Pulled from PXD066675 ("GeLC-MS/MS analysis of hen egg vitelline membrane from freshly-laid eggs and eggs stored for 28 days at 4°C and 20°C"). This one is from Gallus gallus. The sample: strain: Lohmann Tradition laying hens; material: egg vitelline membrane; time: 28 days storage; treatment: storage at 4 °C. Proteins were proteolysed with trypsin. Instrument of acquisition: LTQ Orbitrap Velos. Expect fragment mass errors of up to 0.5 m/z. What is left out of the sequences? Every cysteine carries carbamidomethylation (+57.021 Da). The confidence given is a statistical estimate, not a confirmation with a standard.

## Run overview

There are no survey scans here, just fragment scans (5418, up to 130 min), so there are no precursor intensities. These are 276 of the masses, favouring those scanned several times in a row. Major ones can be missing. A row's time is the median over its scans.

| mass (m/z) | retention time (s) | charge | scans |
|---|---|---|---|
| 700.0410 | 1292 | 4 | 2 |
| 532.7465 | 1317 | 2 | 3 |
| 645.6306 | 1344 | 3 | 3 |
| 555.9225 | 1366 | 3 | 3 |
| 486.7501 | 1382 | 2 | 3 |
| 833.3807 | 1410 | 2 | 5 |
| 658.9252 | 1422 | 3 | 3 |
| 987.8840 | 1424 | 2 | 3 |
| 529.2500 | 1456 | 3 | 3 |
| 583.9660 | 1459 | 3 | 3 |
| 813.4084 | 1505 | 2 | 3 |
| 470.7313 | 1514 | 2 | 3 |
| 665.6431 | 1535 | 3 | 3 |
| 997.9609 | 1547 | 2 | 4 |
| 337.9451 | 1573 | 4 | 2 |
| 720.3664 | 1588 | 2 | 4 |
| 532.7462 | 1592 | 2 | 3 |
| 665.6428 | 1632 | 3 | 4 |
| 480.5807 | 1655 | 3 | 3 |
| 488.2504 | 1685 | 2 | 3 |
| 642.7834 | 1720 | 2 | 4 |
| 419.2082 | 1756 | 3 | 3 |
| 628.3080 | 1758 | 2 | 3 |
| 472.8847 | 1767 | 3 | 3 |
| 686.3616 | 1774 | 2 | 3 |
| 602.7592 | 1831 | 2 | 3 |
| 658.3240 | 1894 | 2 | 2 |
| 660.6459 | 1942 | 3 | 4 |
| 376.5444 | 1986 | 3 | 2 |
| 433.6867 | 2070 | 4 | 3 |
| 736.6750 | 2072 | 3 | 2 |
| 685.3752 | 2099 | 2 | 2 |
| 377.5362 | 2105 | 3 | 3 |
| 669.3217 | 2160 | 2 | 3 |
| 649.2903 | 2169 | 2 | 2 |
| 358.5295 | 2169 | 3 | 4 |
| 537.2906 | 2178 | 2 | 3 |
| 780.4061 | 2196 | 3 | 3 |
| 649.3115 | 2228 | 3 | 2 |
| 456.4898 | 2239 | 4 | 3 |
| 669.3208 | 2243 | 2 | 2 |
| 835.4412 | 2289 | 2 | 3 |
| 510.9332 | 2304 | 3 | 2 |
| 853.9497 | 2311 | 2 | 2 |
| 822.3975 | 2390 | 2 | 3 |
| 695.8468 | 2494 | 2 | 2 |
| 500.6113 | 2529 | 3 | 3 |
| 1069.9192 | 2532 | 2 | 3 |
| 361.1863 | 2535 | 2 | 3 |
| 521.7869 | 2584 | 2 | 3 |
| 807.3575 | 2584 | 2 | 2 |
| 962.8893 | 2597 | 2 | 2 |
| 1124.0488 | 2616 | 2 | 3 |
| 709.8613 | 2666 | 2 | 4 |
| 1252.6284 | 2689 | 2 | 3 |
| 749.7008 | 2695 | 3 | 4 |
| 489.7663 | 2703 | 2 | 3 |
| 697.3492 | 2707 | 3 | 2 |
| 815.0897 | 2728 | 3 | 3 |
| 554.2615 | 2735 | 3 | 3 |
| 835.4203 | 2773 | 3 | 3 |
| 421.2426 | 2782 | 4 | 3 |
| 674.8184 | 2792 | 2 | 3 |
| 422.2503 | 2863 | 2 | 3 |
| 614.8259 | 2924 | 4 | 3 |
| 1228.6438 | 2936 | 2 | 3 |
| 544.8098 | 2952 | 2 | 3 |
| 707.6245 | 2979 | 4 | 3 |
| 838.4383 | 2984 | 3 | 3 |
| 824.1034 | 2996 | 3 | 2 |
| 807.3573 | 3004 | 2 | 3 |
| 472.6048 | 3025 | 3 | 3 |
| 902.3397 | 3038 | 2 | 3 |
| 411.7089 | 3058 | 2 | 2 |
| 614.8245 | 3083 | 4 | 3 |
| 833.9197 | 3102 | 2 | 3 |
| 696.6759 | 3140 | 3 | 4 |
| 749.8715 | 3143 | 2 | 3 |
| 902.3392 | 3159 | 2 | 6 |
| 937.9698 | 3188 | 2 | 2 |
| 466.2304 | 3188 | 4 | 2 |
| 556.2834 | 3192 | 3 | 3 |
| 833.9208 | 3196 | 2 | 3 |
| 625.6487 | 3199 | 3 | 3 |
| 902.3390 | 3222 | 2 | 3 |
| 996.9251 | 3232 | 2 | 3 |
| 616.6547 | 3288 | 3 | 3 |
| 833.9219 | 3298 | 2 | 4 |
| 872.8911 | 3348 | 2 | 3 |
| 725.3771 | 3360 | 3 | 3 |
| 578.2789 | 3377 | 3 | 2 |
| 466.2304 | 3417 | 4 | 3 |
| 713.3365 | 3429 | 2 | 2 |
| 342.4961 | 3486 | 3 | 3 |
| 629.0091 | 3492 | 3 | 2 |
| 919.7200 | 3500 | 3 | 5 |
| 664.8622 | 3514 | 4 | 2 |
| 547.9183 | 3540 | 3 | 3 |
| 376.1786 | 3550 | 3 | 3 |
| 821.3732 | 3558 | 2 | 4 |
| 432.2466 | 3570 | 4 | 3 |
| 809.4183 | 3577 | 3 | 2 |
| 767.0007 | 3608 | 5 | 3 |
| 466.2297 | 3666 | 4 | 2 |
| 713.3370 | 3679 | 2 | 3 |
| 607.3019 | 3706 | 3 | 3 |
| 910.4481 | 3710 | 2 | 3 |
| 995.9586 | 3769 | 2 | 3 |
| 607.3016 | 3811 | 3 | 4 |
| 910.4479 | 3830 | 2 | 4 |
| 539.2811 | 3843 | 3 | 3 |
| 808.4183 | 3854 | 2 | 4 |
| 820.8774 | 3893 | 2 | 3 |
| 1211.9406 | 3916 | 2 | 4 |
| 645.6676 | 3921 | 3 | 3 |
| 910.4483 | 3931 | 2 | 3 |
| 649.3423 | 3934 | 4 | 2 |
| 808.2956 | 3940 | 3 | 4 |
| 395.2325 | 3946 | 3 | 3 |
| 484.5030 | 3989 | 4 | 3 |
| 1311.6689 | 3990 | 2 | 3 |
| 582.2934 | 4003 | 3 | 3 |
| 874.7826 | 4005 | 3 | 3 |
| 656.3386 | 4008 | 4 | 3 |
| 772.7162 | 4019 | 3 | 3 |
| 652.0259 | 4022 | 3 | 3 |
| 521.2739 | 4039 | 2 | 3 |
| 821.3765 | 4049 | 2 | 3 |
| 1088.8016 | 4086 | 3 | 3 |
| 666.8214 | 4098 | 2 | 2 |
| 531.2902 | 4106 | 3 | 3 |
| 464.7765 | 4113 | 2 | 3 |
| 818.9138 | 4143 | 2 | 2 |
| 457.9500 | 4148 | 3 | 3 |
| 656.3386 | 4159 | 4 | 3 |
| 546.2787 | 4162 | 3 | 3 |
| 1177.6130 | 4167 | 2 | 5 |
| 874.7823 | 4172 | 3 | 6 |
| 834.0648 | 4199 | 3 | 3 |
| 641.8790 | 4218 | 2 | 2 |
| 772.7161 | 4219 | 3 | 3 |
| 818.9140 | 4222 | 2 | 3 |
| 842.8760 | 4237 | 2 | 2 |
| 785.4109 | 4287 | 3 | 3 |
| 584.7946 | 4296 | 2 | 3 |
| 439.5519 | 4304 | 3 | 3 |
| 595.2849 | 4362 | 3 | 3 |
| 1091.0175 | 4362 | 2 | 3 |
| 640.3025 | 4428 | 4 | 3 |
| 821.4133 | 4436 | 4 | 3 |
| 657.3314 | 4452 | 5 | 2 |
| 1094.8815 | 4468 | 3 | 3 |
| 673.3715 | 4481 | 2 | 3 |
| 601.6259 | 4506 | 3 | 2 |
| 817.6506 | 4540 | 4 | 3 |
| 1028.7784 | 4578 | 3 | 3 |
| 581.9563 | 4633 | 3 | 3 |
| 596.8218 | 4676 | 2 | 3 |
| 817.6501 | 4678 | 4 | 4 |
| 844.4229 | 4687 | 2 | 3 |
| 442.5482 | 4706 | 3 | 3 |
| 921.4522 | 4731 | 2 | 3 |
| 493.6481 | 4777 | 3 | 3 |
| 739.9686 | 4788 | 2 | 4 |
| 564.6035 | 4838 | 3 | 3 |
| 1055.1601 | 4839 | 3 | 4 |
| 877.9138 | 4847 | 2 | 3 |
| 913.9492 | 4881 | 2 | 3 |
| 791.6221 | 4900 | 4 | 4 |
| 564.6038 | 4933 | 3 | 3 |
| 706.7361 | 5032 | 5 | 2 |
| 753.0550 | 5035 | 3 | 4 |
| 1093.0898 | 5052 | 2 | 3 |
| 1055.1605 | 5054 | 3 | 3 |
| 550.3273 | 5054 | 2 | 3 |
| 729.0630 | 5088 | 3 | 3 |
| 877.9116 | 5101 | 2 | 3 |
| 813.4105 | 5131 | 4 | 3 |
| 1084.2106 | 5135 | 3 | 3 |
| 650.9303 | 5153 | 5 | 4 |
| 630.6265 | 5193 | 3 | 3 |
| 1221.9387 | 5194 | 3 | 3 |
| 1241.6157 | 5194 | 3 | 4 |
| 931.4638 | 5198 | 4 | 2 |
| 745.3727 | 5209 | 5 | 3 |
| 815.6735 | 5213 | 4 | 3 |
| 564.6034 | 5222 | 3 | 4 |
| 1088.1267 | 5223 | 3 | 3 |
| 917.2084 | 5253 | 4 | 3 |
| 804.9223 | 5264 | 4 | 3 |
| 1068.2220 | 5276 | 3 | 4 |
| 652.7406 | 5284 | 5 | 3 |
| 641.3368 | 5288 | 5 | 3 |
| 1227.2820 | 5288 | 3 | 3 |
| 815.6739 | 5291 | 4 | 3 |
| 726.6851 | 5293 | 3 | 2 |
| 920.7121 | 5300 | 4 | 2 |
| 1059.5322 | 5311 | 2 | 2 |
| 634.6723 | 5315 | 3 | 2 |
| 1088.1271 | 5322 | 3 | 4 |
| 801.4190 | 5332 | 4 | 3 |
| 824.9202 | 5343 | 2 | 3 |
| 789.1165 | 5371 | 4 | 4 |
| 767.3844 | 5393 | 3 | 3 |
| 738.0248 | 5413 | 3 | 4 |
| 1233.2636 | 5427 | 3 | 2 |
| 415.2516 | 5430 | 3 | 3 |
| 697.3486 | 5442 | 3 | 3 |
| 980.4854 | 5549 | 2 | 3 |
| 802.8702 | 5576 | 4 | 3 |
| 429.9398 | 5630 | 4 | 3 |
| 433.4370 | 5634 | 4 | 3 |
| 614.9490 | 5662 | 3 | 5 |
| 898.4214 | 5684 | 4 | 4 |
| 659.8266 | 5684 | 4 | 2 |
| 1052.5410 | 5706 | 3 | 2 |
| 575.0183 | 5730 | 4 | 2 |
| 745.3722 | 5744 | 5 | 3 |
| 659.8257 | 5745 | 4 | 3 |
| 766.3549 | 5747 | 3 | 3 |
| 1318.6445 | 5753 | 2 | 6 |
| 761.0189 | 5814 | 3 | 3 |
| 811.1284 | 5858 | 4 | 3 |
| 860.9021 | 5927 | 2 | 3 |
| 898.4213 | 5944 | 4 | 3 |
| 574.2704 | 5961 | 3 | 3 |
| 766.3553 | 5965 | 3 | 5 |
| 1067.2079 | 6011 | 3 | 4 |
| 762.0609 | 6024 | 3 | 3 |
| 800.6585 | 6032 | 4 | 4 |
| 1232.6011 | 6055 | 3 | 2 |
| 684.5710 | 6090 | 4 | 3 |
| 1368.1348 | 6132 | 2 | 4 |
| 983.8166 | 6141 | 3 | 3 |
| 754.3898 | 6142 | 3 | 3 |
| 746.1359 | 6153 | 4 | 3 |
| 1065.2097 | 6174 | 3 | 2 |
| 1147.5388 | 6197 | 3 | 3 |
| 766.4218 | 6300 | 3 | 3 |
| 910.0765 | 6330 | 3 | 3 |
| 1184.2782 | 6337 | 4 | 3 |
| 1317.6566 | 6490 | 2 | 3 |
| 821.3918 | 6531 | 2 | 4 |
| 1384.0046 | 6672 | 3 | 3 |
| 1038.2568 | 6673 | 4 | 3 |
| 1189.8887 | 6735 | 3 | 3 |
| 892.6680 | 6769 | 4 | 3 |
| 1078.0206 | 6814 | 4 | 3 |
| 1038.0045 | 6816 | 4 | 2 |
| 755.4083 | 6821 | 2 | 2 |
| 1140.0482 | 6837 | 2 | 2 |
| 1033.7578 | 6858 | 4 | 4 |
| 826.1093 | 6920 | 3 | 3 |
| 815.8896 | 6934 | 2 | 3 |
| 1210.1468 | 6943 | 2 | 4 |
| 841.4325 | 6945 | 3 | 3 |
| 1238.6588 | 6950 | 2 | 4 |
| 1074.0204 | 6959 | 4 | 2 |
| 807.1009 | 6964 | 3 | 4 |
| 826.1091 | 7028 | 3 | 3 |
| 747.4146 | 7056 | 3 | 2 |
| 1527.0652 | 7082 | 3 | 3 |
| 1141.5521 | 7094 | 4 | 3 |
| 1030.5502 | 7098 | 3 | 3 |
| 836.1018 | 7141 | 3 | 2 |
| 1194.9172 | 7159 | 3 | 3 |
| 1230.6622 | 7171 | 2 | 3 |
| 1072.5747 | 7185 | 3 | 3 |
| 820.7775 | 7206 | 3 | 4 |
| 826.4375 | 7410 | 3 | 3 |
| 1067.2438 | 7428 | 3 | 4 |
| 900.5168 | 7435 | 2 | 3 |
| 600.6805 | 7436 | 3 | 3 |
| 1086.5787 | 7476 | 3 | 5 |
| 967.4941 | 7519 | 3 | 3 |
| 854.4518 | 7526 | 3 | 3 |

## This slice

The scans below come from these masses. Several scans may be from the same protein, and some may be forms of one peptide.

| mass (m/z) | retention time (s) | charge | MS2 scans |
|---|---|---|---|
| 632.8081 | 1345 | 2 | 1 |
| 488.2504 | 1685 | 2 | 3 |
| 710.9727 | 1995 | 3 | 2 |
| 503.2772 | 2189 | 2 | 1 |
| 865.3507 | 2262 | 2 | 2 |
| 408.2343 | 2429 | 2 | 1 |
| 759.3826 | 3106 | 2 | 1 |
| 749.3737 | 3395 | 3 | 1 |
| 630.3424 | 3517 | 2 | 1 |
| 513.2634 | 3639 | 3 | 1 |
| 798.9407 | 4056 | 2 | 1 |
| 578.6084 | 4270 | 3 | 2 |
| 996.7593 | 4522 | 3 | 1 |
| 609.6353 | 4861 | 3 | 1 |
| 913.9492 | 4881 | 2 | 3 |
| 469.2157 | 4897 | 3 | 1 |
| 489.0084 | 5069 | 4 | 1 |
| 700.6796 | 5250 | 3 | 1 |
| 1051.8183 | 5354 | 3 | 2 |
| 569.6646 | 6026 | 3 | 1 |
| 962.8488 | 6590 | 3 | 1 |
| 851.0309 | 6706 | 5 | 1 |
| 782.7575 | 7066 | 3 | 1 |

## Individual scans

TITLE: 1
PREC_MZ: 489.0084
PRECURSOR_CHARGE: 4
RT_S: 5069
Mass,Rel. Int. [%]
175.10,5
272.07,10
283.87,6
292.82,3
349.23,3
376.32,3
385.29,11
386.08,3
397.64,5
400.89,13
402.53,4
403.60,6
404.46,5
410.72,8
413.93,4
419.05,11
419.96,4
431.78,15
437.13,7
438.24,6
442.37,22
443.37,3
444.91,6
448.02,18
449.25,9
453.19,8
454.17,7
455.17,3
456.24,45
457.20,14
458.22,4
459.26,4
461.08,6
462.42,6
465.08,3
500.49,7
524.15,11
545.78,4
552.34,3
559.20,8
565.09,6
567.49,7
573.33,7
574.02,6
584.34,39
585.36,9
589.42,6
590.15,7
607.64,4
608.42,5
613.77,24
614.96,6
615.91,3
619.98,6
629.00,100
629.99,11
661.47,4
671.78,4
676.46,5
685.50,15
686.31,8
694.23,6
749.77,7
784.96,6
Ions assigned: nothing assigned
Call: unknown

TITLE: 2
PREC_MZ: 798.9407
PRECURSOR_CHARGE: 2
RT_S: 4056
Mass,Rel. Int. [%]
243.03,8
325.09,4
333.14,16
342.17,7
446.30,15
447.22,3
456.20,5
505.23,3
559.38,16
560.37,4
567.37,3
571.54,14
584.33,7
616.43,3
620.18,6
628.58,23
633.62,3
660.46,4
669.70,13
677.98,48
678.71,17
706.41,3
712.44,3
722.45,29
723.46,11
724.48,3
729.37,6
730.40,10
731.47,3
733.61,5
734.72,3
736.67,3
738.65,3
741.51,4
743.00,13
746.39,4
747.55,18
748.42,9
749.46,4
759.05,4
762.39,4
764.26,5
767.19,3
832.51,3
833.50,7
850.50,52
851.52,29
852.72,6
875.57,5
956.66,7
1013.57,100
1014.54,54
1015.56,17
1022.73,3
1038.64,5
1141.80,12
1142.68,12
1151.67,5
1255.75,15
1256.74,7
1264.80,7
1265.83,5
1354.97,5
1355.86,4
Ions assigned: y3 at 333.14; y4 at 446.30; y5 at 559.38; y6 at 722.45; y7 at 850.50; y8 at 1013.57; y9 at 1141.80; y9(2+) at 571.54; y10 at 1255.75; y10(2+) at 628.58; y11(2+) at 677.98; b2 at 243.03; b3 at 342.17; b4 at 456.20; b5 at 584.33; b6 at 747.55; b7 at 875.57; b8 at 1038.64; b9 at 1151.67; b10 at 1264.80; y7-18 at 832.51; y7-17 at 833.50; b5-17 at 567.37; b6-18 at 729.37; b6-17 at 730.40; y4+i at 447.22; y5+i at 560.37; y6+i at 723.46; b6-17+i at 731.47; b6+i at 748.42; y7+i at 851.52; y8+i at 1014.54; y10+i at 1256.74; b10+i at 1265.83
Call: LEVNKYQYLITGR - firm

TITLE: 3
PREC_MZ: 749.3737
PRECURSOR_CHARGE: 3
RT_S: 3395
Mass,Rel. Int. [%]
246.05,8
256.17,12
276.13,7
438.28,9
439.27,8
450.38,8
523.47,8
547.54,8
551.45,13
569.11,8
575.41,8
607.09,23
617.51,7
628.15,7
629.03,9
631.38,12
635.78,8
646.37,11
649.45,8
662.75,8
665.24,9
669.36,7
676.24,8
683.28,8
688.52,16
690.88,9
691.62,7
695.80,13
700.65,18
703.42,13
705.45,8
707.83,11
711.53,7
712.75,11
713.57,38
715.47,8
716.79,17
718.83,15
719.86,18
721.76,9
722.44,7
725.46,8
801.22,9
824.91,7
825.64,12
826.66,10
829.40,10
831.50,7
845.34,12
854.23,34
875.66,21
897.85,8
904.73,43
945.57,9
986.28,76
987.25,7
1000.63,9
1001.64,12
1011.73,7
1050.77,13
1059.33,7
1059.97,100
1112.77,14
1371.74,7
Ions assigned: y2 at 246.05; y5 at 575.41; y6 at 646.37; y8 at 875.66; y8(2+) at 438.28; y10(2+) at 569.11; y12(2+) at 683.28; y15(2+) at 825.64; y16(2+) at 854.23; y17(2+) at 904.73; y18(2+) at 986.28; y19(2+) at 1059.97; b2 at 276.13; b12 at 1371.74; b14(2+) at 801.22; b19(3+) at 691.62; a7 at 725.46
Call: KFYTGGVEEVNFKTAAEEAR - firm

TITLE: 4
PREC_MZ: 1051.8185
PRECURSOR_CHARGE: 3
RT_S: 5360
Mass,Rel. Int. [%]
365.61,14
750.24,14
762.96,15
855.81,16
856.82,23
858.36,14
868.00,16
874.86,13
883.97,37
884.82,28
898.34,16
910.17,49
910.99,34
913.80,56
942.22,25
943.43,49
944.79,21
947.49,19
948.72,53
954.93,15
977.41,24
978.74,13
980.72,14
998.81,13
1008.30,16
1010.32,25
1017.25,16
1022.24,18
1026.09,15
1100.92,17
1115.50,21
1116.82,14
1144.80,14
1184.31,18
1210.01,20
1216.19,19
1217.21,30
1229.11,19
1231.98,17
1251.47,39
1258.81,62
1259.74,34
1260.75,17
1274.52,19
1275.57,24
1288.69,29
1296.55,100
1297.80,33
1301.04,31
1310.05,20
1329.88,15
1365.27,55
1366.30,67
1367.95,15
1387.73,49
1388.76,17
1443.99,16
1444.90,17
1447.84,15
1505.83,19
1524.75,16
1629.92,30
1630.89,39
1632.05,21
Ions assigned: y11 at 1258.81; y12 at 1329.88; y13 at 1443.99; y15 at 1629.92; y16(2+) at 883.97; y18(2+) at 1022.24; y20(2+) at 1115.50; y22(2+) at 1216.19; y23(2+) at 1296.55; y24(3+) at 910.17; y25(3+) at 943.43; b10 at 1274.52; b11 at 1387.73; b12 at 1524.75; b12(2+) at 762.96; b14(2+) at 855.81; b16(2+) at 948.72; b17(2+) at 977.41; b19(2+) at 1100.92; b23(2+) at 1310.05; b24(2+) at 1366.30; b25(2+) at 1447.84; y11+i at 1259.74; b11+i at 1388.76; y13+i at 1444.90
Call: YYVHCTTEGYIHGENAGSCFATVLYLK - firm

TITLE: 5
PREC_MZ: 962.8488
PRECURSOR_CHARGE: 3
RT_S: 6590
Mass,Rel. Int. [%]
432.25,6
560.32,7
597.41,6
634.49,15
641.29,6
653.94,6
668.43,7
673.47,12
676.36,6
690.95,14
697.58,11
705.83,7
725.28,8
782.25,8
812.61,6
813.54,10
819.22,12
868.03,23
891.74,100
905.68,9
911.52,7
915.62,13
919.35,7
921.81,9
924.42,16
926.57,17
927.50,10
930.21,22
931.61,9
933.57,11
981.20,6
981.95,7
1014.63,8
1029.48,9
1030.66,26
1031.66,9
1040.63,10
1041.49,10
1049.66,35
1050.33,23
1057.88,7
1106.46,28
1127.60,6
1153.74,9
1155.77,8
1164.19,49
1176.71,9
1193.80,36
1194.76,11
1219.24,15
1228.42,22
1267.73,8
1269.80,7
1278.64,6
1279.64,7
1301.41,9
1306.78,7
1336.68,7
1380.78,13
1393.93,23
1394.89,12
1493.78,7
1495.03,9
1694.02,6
Ions assigned: y4 at 432.25; y5 at 560.32; y6 at 673.47; y8 at 915.62; y9 at 1030.66; y10 at 1193.80; y10(2+) at 597.41; y11 at 1306.78; y11(2+) at 653.94; y12 at 1393.93; y12(2+) at 697.58; y16(2+) at 924.42; y17(2+) at 981.20; y18(2+) at 1049.66; y19(2+) at 1106.46; y22(2+) at 1301.41; y23(2+) at 1336.68; y23(3+) at 891.74; y24(3+) at 930.21; b6 at 676.36; b8 at 926.57; b10 at 1153.74; b11 at 1267.73; b11(2+) at 634.49; b12 at 1380.78; b12(2+) at 690.95; b13 at 1493.78; b15 at 1694.02; b21(2+) at 1228.42; b22(2+) at 1278.64; y10-17 at 1176.71; b22-18(2+) at 1269.80; b21(3+) or y21(3+) at 819.22; b9 or y18-18(2+) at 1040.63; b8+i at 927.50; y9+i at 1031.66; y10+i at 1194.76; y12+i at 1394.89
Call: VDAFQDLHNLNLLSLYDNKLQTIAK - firm

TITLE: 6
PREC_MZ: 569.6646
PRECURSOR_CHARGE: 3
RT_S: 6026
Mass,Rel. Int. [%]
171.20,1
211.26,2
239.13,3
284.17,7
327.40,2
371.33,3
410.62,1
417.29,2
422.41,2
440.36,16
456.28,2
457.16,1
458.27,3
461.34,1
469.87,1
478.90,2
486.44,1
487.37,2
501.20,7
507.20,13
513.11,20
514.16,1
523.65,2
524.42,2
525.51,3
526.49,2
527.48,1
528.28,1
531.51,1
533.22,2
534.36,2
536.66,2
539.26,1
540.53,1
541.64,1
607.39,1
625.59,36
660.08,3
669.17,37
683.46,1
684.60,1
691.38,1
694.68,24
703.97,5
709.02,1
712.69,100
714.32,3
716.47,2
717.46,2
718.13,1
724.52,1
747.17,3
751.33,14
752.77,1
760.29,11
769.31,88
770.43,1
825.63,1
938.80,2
Ions assigned: y11(2+) at 625.59; y12(2+) at 669.17; y13(2+) at 712.69; y14(3+) at 513.11; b3 at 284.17; b4 at 371.33; b5 at 458.27; y12-18(2+) at 660.08; y14-18(3+) at 507.20; b8-18 at 751.33; b5-18 or y12-18(3+) at 440.36; y14-18(2+) or y14-17(2+) at 760.29; y14(2+) or b8 at 769.31
Call: GLLSSPTIITGLHLER - firm

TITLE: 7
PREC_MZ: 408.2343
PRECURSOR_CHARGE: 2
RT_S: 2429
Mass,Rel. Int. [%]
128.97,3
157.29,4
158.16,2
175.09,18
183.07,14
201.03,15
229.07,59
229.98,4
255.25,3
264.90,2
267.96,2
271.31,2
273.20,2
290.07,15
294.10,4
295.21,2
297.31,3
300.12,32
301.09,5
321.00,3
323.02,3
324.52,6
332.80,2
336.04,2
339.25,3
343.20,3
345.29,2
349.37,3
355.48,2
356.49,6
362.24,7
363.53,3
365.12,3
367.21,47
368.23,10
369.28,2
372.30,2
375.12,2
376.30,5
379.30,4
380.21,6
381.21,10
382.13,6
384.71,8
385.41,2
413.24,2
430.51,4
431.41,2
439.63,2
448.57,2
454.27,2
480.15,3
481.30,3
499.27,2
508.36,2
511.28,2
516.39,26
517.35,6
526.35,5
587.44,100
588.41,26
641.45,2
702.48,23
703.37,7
Ions assigned: nothing assigned
Call: none found

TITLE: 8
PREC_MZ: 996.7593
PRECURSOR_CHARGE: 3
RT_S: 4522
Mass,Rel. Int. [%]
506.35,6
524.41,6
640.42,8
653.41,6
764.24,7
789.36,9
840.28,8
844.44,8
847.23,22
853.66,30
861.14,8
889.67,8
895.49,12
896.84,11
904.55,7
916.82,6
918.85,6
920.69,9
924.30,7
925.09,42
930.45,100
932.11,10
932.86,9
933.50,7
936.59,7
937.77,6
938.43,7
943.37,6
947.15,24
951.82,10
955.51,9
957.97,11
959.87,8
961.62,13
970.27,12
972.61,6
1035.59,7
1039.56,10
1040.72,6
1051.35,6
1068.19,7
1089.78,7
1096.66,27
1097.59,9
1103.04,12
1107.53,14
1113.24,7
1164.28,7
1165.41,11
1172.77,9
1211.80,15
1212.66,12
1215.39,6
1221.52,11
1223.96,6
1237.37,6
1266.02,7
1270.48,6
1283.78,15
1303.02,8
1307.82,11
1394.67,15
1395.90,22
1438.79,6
Ions assigned: y4 at 524.41; y9 at 1039.56; y10 at 1096.66; y11 at 1211.80; y15(2+) at 853.66; y19(2+) at 1068.19; y21(2+) at 1165.41; y23(2+) at 1303.02; y25(2+) at 1394.67; y25(3+) at 930.45; b12 at 1283.78; b16(2+) at 889.67; b17(2+) at 947.15; y4-18 at 506.35; b9-17 at 936.59; y9+i at 1040.72; y10+i at 1097.59; y11+i at 1212.66
Call: LSPSFQGHVCGLCGNYDGN[+0.9840]GNNDFTTR - fair; else LSPSFQGHVCGLCGNYDGNGNN[+0.9840]DFTTR - speculative; else LSPSFQGHVCGLCGNYDGNGN[+0.9840]NDFTTR - speculative
Same sequence; the site is what is uncertain.

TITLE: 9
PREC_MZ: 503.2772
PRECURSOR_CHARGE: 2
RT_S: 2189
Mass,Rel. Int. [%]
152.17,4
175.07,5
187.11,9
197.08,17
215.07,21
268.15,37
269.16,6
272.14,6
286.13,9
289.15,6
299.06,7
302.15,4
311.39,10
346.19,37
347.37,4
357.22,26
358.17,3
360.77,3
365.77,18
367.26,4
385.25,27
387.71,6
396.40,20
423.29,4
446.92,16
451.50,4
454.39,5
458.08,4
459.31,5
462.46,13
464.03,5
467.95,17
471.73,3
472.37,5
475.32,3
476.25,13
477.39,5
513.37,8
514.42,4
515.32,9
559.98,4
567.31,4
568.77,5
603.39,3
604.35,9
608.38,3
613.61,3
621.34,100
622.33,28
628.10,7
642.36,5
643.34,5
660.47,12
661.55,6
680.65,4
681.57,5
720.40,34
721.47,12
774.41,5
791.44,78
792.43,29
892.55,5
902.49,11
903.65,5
Ions assigned: y1 at 175.07; y2 at 289.15; y3 at 346.19; y5 at 621.34; y5(2+) at 311.39; y6 at 720.40; y6(2+) at 360.77; y7 at 791.44; y7(2+) at 396.40; y8 at 892.55; y8(2+) at 446.92; b2 at 215.07; b3 at 286.13; b4 at 385.25; b5 at 513.37; b6 at 660.47; y2-17 at 272.14; y4-17 at 476.25; y5-17 at 604.35; y7-17 at 774.41; b2-18 at 197.08; b3-18 at 268.15; b4-18 at 367.26; b6-18 at 642.36; b6-17 at 643.34; a2 at 187.11; a4 at 357.22; y4-17+i at 477.39; y5+i at 622.33; b6+i at 661.55; y6+i at 721.47; y7+i at 792.43
Call: LTAVQFGNR - firm

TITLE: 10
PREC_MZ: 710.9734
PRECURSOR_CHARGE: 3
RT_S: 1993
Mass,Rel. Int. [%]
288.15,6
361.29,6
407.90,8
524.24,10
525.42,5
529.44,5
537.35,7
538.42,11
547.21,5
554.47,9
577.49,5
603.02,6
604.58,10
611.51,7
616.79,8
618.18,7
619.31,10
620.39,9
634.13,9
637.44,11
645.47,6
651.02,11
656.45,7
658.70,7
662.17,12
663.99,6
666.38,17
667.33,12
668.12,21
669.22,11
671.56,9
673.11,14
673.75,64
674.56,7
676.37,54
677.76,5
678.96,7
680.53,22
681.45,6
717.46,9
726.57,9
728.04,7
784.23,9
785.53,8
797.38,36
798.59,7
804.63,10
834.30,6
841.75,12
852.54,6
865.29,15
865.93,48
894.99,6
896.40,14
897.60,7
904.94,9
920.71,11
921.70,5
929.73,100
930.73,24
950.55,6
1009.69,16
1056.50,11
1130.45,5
Ions assigned: y3 at 361.29; y4 at 524.24; y5 at 637.44; y6 at 797.38; y7 at 896.40; y8 at 1056.50; y11(2+) at 726.57; y12(2+) at 784.23; y13(2+) at 865.29; y14(2+) at 929.73; y15(2+) at 1009.69; y15(3+) at 673.75; b8(2+) at 538.42; b9(2+) at 618.18; b10(2+) at 668.12; b12(2+) at 804.63; b14(2+) at 950.55; b14(3+) at 634.13; y5-18 at 619.31; y11-18(2+) at 717.46; b4-18 at 547.21; a4 at 537.35
Call: ICKYDEHECVCIYEGR - firm

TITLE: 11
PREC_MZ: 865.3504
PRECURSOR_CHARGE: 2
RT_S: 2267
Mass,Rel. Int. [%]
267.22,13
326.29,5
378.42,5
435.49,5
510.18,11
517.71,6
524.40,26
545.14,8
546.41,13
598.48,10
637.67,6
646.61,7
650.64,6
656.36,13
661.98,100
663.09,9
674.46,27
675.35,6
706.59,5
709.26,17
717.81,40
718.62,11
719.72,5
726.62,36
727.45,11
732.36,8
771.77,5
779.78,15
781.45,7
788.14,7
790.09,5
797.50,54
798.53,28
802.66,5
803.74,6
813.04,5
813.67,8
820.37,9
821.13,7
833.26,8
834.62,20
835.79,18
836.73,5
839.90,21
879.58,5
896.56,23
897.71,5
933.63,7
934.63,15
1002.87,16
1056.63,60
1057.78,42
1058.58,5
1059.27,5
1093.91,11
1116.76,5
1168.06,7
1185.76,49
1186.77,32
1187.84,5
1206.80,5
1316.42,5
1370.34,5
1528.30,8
Against scan 10, this peptide measures about 401.21 Da lighter. The peaks in common include that scan's y4, y5, y6, y7, y8 and y11(2+).
Ions assigned: y4 at 524.40; y5 at 637.67; y6 at 797.50; y7 at 896.56; y8 at 1056.63; y9 at 1185.76; y10(2+) at 661.98; y11(2+) at 726.62; b5 at 674.46; b6 at 834.62; b7 at 933.63; b9 at 1206.80; y7-17 at 879.58; b5-18 at 656.36; b5+i at 675.35; y6+i at 798.53; y7+i at 897.71; y8+i at 1057.78; y9+i at 1186.77
Call: YDEHECVCIYEGR - firm

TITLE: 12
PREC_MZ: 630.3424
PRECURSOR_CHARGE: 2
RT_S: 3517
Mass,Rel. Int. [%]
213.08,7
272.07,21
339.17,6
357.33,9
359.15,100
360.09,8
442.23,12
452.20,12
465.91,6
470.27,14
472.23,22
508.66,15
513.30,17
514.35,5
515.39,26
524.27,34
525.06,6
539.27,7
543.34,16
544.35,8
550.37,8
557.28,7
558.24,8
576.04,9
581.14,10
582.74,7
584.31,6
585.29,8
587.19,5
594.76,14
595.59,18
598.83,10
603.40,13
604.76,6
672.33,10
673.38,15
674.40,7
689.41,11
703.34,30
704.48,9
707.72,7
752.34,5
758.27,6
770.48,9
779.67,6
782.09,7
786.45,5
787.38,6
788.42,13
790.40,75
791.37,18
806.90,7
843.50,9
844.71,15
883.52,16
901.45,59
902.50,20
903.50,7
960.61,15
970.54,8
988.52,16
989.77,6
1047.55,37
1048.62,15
Ions assigned: y2 at 272.07; y3 at 359.15; y4 at 472.23; y5 at 543.34; y6 at 703.34; y7 at 790.40; y10 at 1047.55; y10(2+) at 524.27; b2 at 213.08; b4 at 357.33; b5 at 470.27; b6 at 557.28; b8 at 788.42; b9 at 901.45; b10 at 988.52; b4-18 at 339.17; b6-18 at 539.27; b8-18 at 770.48; b9-18 at 883.52; b10-18 at 970.54; a5 at 442.23; a7 at 689.41; b5-18 or y8(2+) at 452.20; y3+i at 360.09; y6+i at 704.48; y7+i at 791.37; b9+i at 902.50; y10+i at 1048.62
Call: VLSGLSCAISPR - firm

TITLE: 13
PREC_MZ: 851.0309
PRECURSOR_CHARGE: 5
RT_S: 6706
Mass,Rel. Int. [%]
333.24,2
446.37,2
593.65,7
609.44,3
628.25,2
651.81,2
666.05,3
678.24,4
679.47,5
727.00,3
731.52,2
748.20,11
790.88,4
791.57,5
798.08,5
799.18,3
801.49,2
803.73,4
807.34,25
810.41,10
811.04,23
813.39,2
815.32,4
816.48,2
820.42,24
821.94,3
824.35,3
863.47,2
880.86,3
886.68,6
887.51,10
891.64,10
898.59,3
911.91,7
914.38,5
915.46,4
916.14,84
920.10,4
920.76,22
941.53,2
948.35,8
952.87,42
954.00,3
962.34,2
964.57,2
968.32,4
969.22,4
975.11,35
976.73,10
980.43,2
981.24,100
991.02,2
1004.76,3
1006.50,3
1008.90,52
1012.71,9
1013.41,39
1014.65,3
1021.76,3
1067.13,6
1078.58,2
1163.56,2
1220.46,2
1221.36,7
Ions assigned: y8 at 1013.41; y19(3+) at 748.20; b7-17 at 810.41
Call: GFQIM[+15.9949]PHVQYIYTEASESLCGVKLEVNKYQYLITGR - good

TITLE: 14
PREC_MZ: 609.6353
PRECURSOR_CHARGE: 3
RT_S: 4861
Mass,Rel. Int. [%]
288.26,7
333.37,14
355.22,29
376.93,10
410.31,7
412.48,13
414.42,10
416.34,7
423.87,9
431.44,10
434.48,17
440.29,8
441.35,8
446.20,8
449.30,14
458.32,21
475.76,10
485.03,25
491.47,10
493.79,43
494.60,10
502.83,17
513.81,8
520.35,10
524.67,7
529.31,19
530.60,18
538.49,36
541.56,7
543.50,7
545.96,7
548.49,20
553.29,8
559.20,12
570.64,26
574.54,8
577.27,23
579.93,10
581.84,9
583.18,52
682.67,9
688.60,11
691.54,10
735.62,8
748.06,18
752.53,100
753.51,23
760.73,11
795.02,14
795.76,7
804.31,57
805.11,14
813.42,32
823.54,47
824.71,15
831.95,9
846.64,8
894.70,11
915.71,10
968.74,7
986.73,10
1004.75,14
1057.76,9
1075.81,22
Ions assigned: y2 at 333.37; y3 at 434.48; y4 at 548.49; y6 at 752.53; y6(2+) at 376.93; y7 at 823.54; y7(2+) at 412.48; y8 at 894.70; y9(2+) at 491.47; y11(2+) at 570.64; y13(2+) at 691.54; b9 at 846.64; b9(2+) at 423.87; b11 at 1004.75; b12 at 1075.81; b12(2+) at 538.49; b16(2+) at 748.06; y3-18 at 416.34; y16-18(2+) at 804.31; b6-18 at 541.56; b11-18(2+) at 493.79; b7 or b15-18(2+) at 688.60; y6+i at 753.51; y7+i at 824.71
Call: TTSGVIEGTSAAFGNTWK - firm

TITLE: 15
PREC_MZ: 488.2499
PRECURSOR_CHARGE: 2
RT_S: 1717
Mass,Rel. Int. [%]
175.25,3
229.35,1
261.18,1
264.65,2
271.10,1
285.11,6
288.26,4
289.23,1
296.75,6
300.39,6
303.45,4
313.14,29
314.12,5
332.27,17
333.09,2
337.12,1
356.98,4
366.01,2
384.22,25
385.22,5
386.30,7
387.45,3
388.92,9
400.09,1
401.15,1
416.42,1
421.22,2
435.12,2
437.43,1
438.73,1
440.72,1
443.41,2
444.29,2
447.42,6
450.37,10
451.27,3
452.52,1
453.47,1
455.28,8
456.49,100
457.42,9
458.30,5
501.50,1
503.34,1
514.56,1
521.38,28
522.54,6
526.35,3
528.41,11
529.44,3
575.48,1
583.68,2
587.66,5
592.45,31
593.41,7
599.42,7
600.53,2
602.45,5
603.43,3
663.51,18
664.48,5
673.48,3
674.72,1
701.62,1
Ions assigned: nothing assigned
Call: no confident match

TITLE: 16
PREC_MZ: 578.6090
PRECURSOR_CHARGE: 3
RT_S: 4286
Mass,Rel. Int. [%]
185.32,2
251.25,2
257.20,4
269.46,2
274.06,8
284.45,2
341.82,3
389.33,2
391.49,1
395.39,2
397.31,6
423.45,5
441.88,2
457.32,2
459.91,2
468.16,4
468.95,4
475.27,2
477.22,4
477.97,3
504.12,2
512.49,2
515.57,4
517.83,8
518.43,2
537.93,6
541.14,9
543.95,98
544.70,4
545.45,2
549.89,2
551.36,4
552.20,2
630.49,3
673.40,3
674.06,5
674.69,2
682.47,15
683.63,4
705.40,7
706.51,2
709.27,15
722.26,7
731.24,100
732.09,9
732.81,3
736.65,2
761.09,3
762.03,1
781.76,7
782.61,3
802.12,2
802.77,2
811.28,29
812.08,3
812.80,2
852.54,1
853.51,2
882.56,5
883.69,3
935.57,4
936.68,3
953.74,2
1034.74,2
Ions assigned: y3 at 397.31; y6 at 682.47; y8 at 882.56; y9(2+) at 515.57; y12(2+) at 673.40; y13(2+) at 731.24; y14(2+) at 811.28; y14(3+) at 541.14; b2 at 274.06; b3 at 389.33; b6 at 705.40; b8(2+) at 477.22; y5-18 at 551.36; b9-18(2+) at 517.83; y5-18+i at 552.20; y6+i at 683.63; b6+i at 706.51; y8+i at 883.69
Call: LCDSNDFTVLGDIHK - firm

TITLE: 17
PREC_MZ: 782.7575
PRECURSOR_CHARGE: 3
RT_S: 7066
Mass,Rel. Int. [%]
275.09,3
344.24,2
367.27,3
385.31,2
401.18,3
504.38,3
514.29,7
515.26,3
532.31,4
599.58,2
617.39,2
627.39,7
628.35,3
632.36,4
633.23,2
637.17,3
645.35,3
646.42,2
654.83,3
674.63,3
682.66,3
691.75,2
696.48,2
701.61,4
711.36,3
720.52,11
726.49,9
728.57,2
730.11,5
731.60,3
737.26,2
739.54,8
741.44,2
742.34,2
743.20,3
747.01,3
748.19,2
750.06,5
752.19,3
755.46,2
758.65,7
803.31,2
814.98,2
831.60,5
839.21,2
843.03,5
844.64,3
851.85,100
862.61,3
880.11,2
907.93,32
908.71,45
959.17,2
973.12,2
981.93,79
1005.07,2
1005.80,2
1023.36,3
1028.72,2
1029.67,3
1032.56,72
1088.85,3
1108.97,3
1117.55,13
Ions assigned: y2 at 275.09; y5 at 632.36; y6 at 731.60; y7 at 844.64; y12(2+) at 701.61; y13(2+) at 758.65; y14(2+) at 851.85; y15(2+) at 907.93; y16(2+) at 981.93; y18(3+) at 726.49; y19(2+) at 1117.55; b5 at 532.31; b6 at 645.35; b7 at 831.60; b4-18 at 367.27; b5-18 at 514.29; b6-18 at 627.39; y18-17(3+) or y18-18(3+) at 720.52; y19-17(3+) or y19-18(3+) at 739.54; b5-18+i at 515.26; b6-18+i at 628.35; y5+i at 633.23
Call: LGLTFLWNEEDALLVELDKK - firm

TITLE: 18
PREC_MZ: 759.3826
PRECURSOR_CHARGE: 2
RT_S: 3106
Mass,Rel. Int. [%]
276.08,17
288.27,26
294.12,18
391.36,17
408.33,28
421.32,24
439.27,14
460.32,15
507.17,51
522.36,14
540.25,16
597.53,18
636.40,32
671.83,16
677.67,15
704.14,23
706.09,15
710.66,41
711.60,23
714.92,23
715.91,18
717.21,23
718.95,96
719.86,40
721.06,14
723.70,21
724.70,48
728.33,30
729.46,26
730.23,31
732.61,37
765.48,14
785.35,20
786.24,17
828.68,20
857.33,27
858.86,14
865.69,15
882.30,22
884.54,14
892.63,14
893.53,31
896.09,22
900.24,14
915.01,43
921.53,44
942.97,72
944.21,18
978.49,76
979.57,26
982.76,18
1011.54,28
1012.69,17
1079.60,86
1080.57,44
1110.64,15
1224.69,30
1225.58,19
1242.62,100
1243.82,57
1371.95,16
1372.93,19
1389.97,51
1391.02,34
Ions assigned: y2 at 294.12; y3 at 408.33; y4 at 507.17; y5 at 636.40; y6 at 765.48; y8 at 921.53; y9 at 978.49; y10 at 1079.60; y11 at 1242.62; b3 at 439.27; b4 at 540.25; b9 at 1011.54; b10 at 1110.64; b11 at 1224.69; b3-18 at 421.32; b4-18 at 522.36; y9+i at 979.57; b9+i at 1012.69; y10+i at 1080.57; y11+i at 1243.82
Call: KFYTGGVEEVNFK - firm

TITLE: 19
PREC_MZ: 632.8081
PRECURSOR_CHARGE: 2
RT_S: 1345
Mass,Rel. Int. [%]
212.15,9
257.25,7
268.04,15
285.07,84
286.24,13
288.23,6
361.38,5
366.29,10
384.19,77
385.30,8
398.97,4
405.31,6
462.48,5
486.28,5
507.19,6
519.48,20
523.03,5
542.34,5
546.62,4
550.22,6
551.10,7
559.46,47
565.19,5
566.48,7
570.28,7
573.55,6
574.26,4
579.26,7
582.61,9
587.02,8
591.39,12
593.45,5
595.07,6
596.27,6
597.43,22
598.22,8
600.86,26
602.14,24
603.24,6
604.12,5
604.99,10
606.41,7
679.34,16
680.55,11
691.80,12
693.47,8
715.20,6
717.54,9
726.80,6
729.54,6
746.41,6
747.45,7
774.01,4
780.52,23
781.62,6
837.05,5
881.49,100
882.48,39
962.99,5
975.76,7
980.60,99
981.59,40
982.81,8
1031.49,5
Ions assigned: y3 at 361.38; y4 at 462.48; y5 at 519.48; y6 at 679.34; y7 at 780.52; y8 at 881.49; y9 at 980.60; y10(2+) at 559.46; b2 at 285.07; b3 at 384.19; b6 at 746.41; b3-18 at 366.29; b3+i at 385.30; y7+i at 781.62; y8+i at 882.48; y9+i at 981.59
Call: FHVTTCGTSVR - firm

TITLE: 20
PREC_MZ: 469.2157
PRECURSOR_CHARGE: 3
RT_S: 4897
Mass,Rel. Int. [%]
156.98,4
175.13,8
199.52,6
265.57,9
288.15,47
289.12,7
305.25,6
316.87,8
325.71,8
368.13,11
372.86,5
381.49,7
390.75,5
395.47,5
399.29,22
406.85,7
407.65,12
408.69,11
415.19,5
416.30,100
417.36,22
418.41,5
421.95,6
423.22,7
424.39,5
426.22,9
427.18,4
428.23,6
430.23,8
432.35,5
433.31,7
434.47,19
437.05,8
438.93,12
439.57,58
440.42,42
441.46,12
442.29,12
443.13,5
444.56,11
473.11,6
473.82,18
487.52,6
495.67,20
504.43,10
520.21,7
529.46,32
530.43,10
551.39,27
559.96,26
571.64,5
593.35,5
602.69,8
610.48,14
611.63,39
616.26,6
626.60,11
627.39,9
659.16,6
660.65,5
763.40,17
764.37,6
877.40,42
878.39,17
Ions assigned: y1 at 175.13; y2 at 288.15; y3 at 416.30; y4 at 529.46; y9(2+) at 611.63; b5 at 616.26; b6 at 763.40; b7 at 877.40; b7(2+) at 439.57; b8(2+) at 495.67; b9(2+) at 559.96; y3-17 at 399.29; y7-18(2+) at 444.56; b7-18(2+) at 430.23; y3+i at 417.36; y4+i at 530.43; b6+i at 764.37; b7+i at 878.39
Call: SPYEDFNIQIR + an aluminium ion in place of three protons (+23.958 Da) (site open) - good

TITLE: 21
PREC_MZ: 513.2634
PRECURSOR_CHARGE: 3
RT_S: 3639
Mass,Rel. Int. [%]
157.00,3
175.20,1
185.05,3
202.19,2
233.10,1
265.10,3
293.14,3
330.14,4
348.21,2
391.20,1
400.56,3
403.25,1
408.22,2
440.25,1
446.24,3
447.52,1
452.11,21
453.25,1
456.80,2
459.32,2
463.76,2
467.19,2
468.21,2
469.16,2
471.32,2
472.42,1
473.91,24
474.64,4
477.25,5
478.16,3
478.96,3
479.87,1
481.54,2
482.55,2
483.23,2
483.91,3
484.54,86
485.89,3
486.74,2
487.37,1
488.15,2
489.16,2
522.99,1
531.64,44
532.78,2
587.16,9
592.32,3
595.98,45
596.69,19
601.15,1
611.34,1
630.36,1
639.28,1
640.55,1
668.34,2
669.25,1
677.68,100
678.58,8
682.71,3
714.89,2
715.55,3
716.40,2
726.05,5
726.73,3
Ions assigned: y6(2+) at 400.56; y7(2+) at 473.91; y8(2+) at 531.64; y9(2+) at 595.98; y10(2+) at 677.68; y10(3+) at 452.11; y11(2+) at 726.05; b2 at 185.05; b3 at 348.21; b4 at 477.25; b5 at 592.32; b8(2+) at 483.91; b3-18 at 330.14; b4-18 at 459.32; y9-18(2+) or y9-17(2+) at 587.16
Call: SPYEDFNIQIRR - firm

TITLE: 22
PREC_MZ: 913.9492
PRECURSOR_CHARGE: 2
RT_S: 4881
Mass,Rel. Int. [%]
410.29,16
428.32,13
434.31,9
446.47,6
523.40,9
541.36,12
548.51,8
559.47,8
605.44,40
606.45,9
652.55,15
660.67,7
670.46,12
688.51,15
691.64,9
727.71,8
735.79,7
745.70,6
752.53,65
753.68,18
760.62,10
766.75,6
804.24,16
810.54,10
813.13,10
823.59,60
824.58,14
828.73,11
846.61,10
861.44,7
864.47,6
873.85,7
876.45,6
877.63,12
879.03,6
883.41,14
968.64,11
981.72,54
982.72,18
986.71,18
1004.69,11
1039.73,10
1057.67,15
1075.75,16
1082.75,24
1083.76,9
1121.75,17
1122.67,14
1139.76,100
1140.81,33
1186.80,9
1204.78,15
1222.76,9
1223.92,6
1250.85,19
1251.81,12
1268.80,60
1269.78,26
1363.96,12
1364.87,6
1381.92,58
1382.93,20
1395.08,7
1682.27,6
Same neutral mass as scan 14, at another charge and at about the same time. The peaks in common include scan 14's b9, b11, b12, y3, y4, y6, y7 and y13(2+).
Ions assigned: y3 at 434.31; y4 at 548.51; y5 at 605.44; y6 at 752.53; y7 at 823.59; y9 at 981.72; y10 at 1082.75; y11 at 1139.76; y12 at 1268.80; y13 at 1381.92; y13(2+) at 691.64; y16(2+) at 813.13; b5 at 446.47; b6 at 559.47; b7 at 688.51; b8 at 745.70; b9 at 846.61; b11 at 1004.69; b12 at 1075.75; b13 at 1222.76; y8-17 at 877.63; y11-18 at 1121.75; y12-18 at 1250.85; y13-18 at 1363.96; y15-18(2+) at 760.62; y16-18(2+) at 804.24; b5-18 at 428.32; b7-18 at 670.46; b8-18 at 727.71; b11-18 at 986.71; b12-18 at 1057.67; b13-18 at 1204.78; a7 at 660.67; y5+i at 606.45; y6+i at 753.68; y7+i at 824.58; y9+i at 982.72; y10+i at 1083.76; y11+i at 1140.81; b13+i at 1223.92; y12-18+i at 1251.81; y12+i at 1269.78; y13+i at 1382.93
Call: TTSGVIEGTSAAFGNTWK - firm

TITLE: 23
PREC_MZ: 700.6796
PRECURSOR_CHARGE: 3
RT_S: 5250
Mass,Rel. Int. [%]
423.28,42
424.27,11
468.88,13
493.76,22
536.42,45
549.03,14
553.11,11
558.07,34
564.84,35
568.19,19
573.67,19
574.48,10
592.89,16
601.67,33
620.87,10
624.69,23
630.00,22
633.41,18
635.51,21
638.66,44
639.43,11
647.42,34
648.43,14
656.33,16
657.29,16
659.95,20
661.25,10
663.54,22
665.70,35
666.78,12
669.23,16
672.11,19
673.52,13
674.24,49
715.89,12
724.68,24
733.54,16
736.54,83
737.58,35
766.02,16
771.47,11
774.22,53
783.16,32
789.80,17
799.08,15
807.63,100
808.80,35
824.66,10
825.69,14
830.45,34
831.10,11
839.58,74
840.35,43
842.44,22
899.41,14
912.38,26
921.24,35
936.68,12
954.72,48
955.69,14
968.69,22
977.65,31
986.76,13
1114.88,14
Against scan 4, the neutral mass is about 1053.42 Da lighter. Moved by the same mass, divided by the ion's charge: scan 4's b23(2+) to 783.16 (b15(2+) here), b24(2+) to 839.58 (b16(2+) here), b25(2+) to 921.24 (b17(2+) here).
Ions assigned: y3 at 423.28; y4 at 536.42; y5 at 635.51; y6 at 736.54; y7 at 807.63; y8 at 954.72; y9(2+) at 558.07; y10(2+) at 601.67; y11(2+) at 630.00; y12(2+) at 665.70; b7 at 771.47; b8 at 842.44; b9 at 899.41; b10(2+) at 493.76; b12(2+) at 647.42; b14(2+) at 733.54; b15(2+) at 783.16; b16(2+) at 839.58; b17(2+) at 921.24; b18(2+) at 977.65; b18-18(2+) at 968.69; y3+i at 424.27; y6+i at 737.58; y7+i at 808.80; y8+i at 955.69
Call: GYIHGENAGSCFATVLYLK - firm

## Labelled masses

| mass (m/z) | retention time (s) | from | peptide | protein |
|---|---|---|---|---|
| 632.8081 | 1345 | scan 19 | FHVTTCGTSVR | Long intergenic non-protein coding RNA 954 (A0A8V0XAA5) |
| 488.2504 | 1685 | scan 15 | unlabelled | - |
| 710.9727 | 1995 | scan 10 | ICKYDEHECVCIYEGR | MUC5ACL |
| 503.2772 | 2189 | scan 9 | LTAVQFGNR | MUC5ACL |
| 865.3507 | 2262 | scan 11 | YDEHECVCIYEGR | MUC5ACL |
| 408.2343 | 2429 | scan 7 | unlabelled | - |
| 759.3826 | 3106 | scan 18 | KFYTGGVEEVNFK | SERPINB14B |
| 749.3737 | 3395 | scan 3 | KFYTGGVEEVNFKTAAEEAR | SERPINB14B |
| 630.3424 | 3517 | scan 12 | VLSGLSCAISPR | BPIFB3 |
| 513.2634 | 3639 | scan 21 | SPYEDFNIQIRR | MUC5ACL |
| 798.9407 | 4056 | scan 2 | LEVNKYQYLITGR | TIMP3 |
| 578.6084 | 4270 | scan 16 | LCDSNDFTVLGDIHK | MUC5ACL |
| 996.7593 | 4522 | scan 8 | LSPSFQGHVCGLCGNYDGN[+0.9840]GNNDFTTR (site uncertain) | MUC5ACL |
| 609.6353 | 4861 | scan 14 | TTSGVIEGTSAAFGNTWK | MUC5ACL |
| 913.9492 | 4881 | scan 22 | TTSGVIEGTSAAFGNTWK | MUC5ACL |
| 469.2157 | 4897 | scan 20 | SPYEDFNIQIR with an aluminium ion in place of three protons (+23.958 Da) (unlocalised) | MUC5ACL |
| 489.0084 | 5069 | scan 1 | unlabelled | - |
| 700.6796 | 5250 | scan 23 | GYIHGENAGSCFATVLYLK | Ovocalyxin-32 (Q90YI1) |
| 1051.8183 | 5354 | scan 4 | YYVHCTTEGYIHGENAGSCFATVLYLK | Ovocalyxin-32 (Q90YI1) |
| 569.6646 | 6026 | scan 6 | GLLSSPTIITGLHLER | BPIFB3 |
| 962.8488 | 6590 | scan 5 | VDAFQDLHNLNLLSLYDNKLQTIAK | SLIT2 |
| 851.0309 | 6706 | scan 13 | GFQIM[+15.9949]PHVQYIYTEASESLCGVKLEVNKYQYLITGR | TIMP3 |
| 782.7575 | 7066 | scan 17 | LGLTFLWNEEDALLVELDKK | MUC5ACL |

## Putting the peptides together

- Scans 2 and 13: 2 peptides of Metalloproteinase inhibitor 3 (TIMP3, P26652). These scans cover residues 73-108 of its 212 residues.
- Scans 3 and 18: 2 peptides of Ovalbumin-related protein Y (SERPINB14B, P01014). These scans cover residues 124-143 of its 388 residues.
- Scans 4 and 23: 2 peptides of Ovocalyxin-32 (Q90YI1). These scans cover residues 87-113 of its 275 residues.
- Scans 6 and 12: 2 peptides of BPI fold containing family B member 3 (BPIFB3, A0A8V0YRQ0). These scans cover residues 124-135 and 168-183 of its 561 residues.
- Scans 8, 9, 10, 11, 14, 16, 17, 20, 21 and 22: 9 peptides of VWFD domain-containing protein (MUC5ACL, A0A8V0ZNE4). These scans cover residues 115-126, 185-204, 232-240, 467-481, 588-605, 1027-1053 and 1263-1278 of its 2139 residues.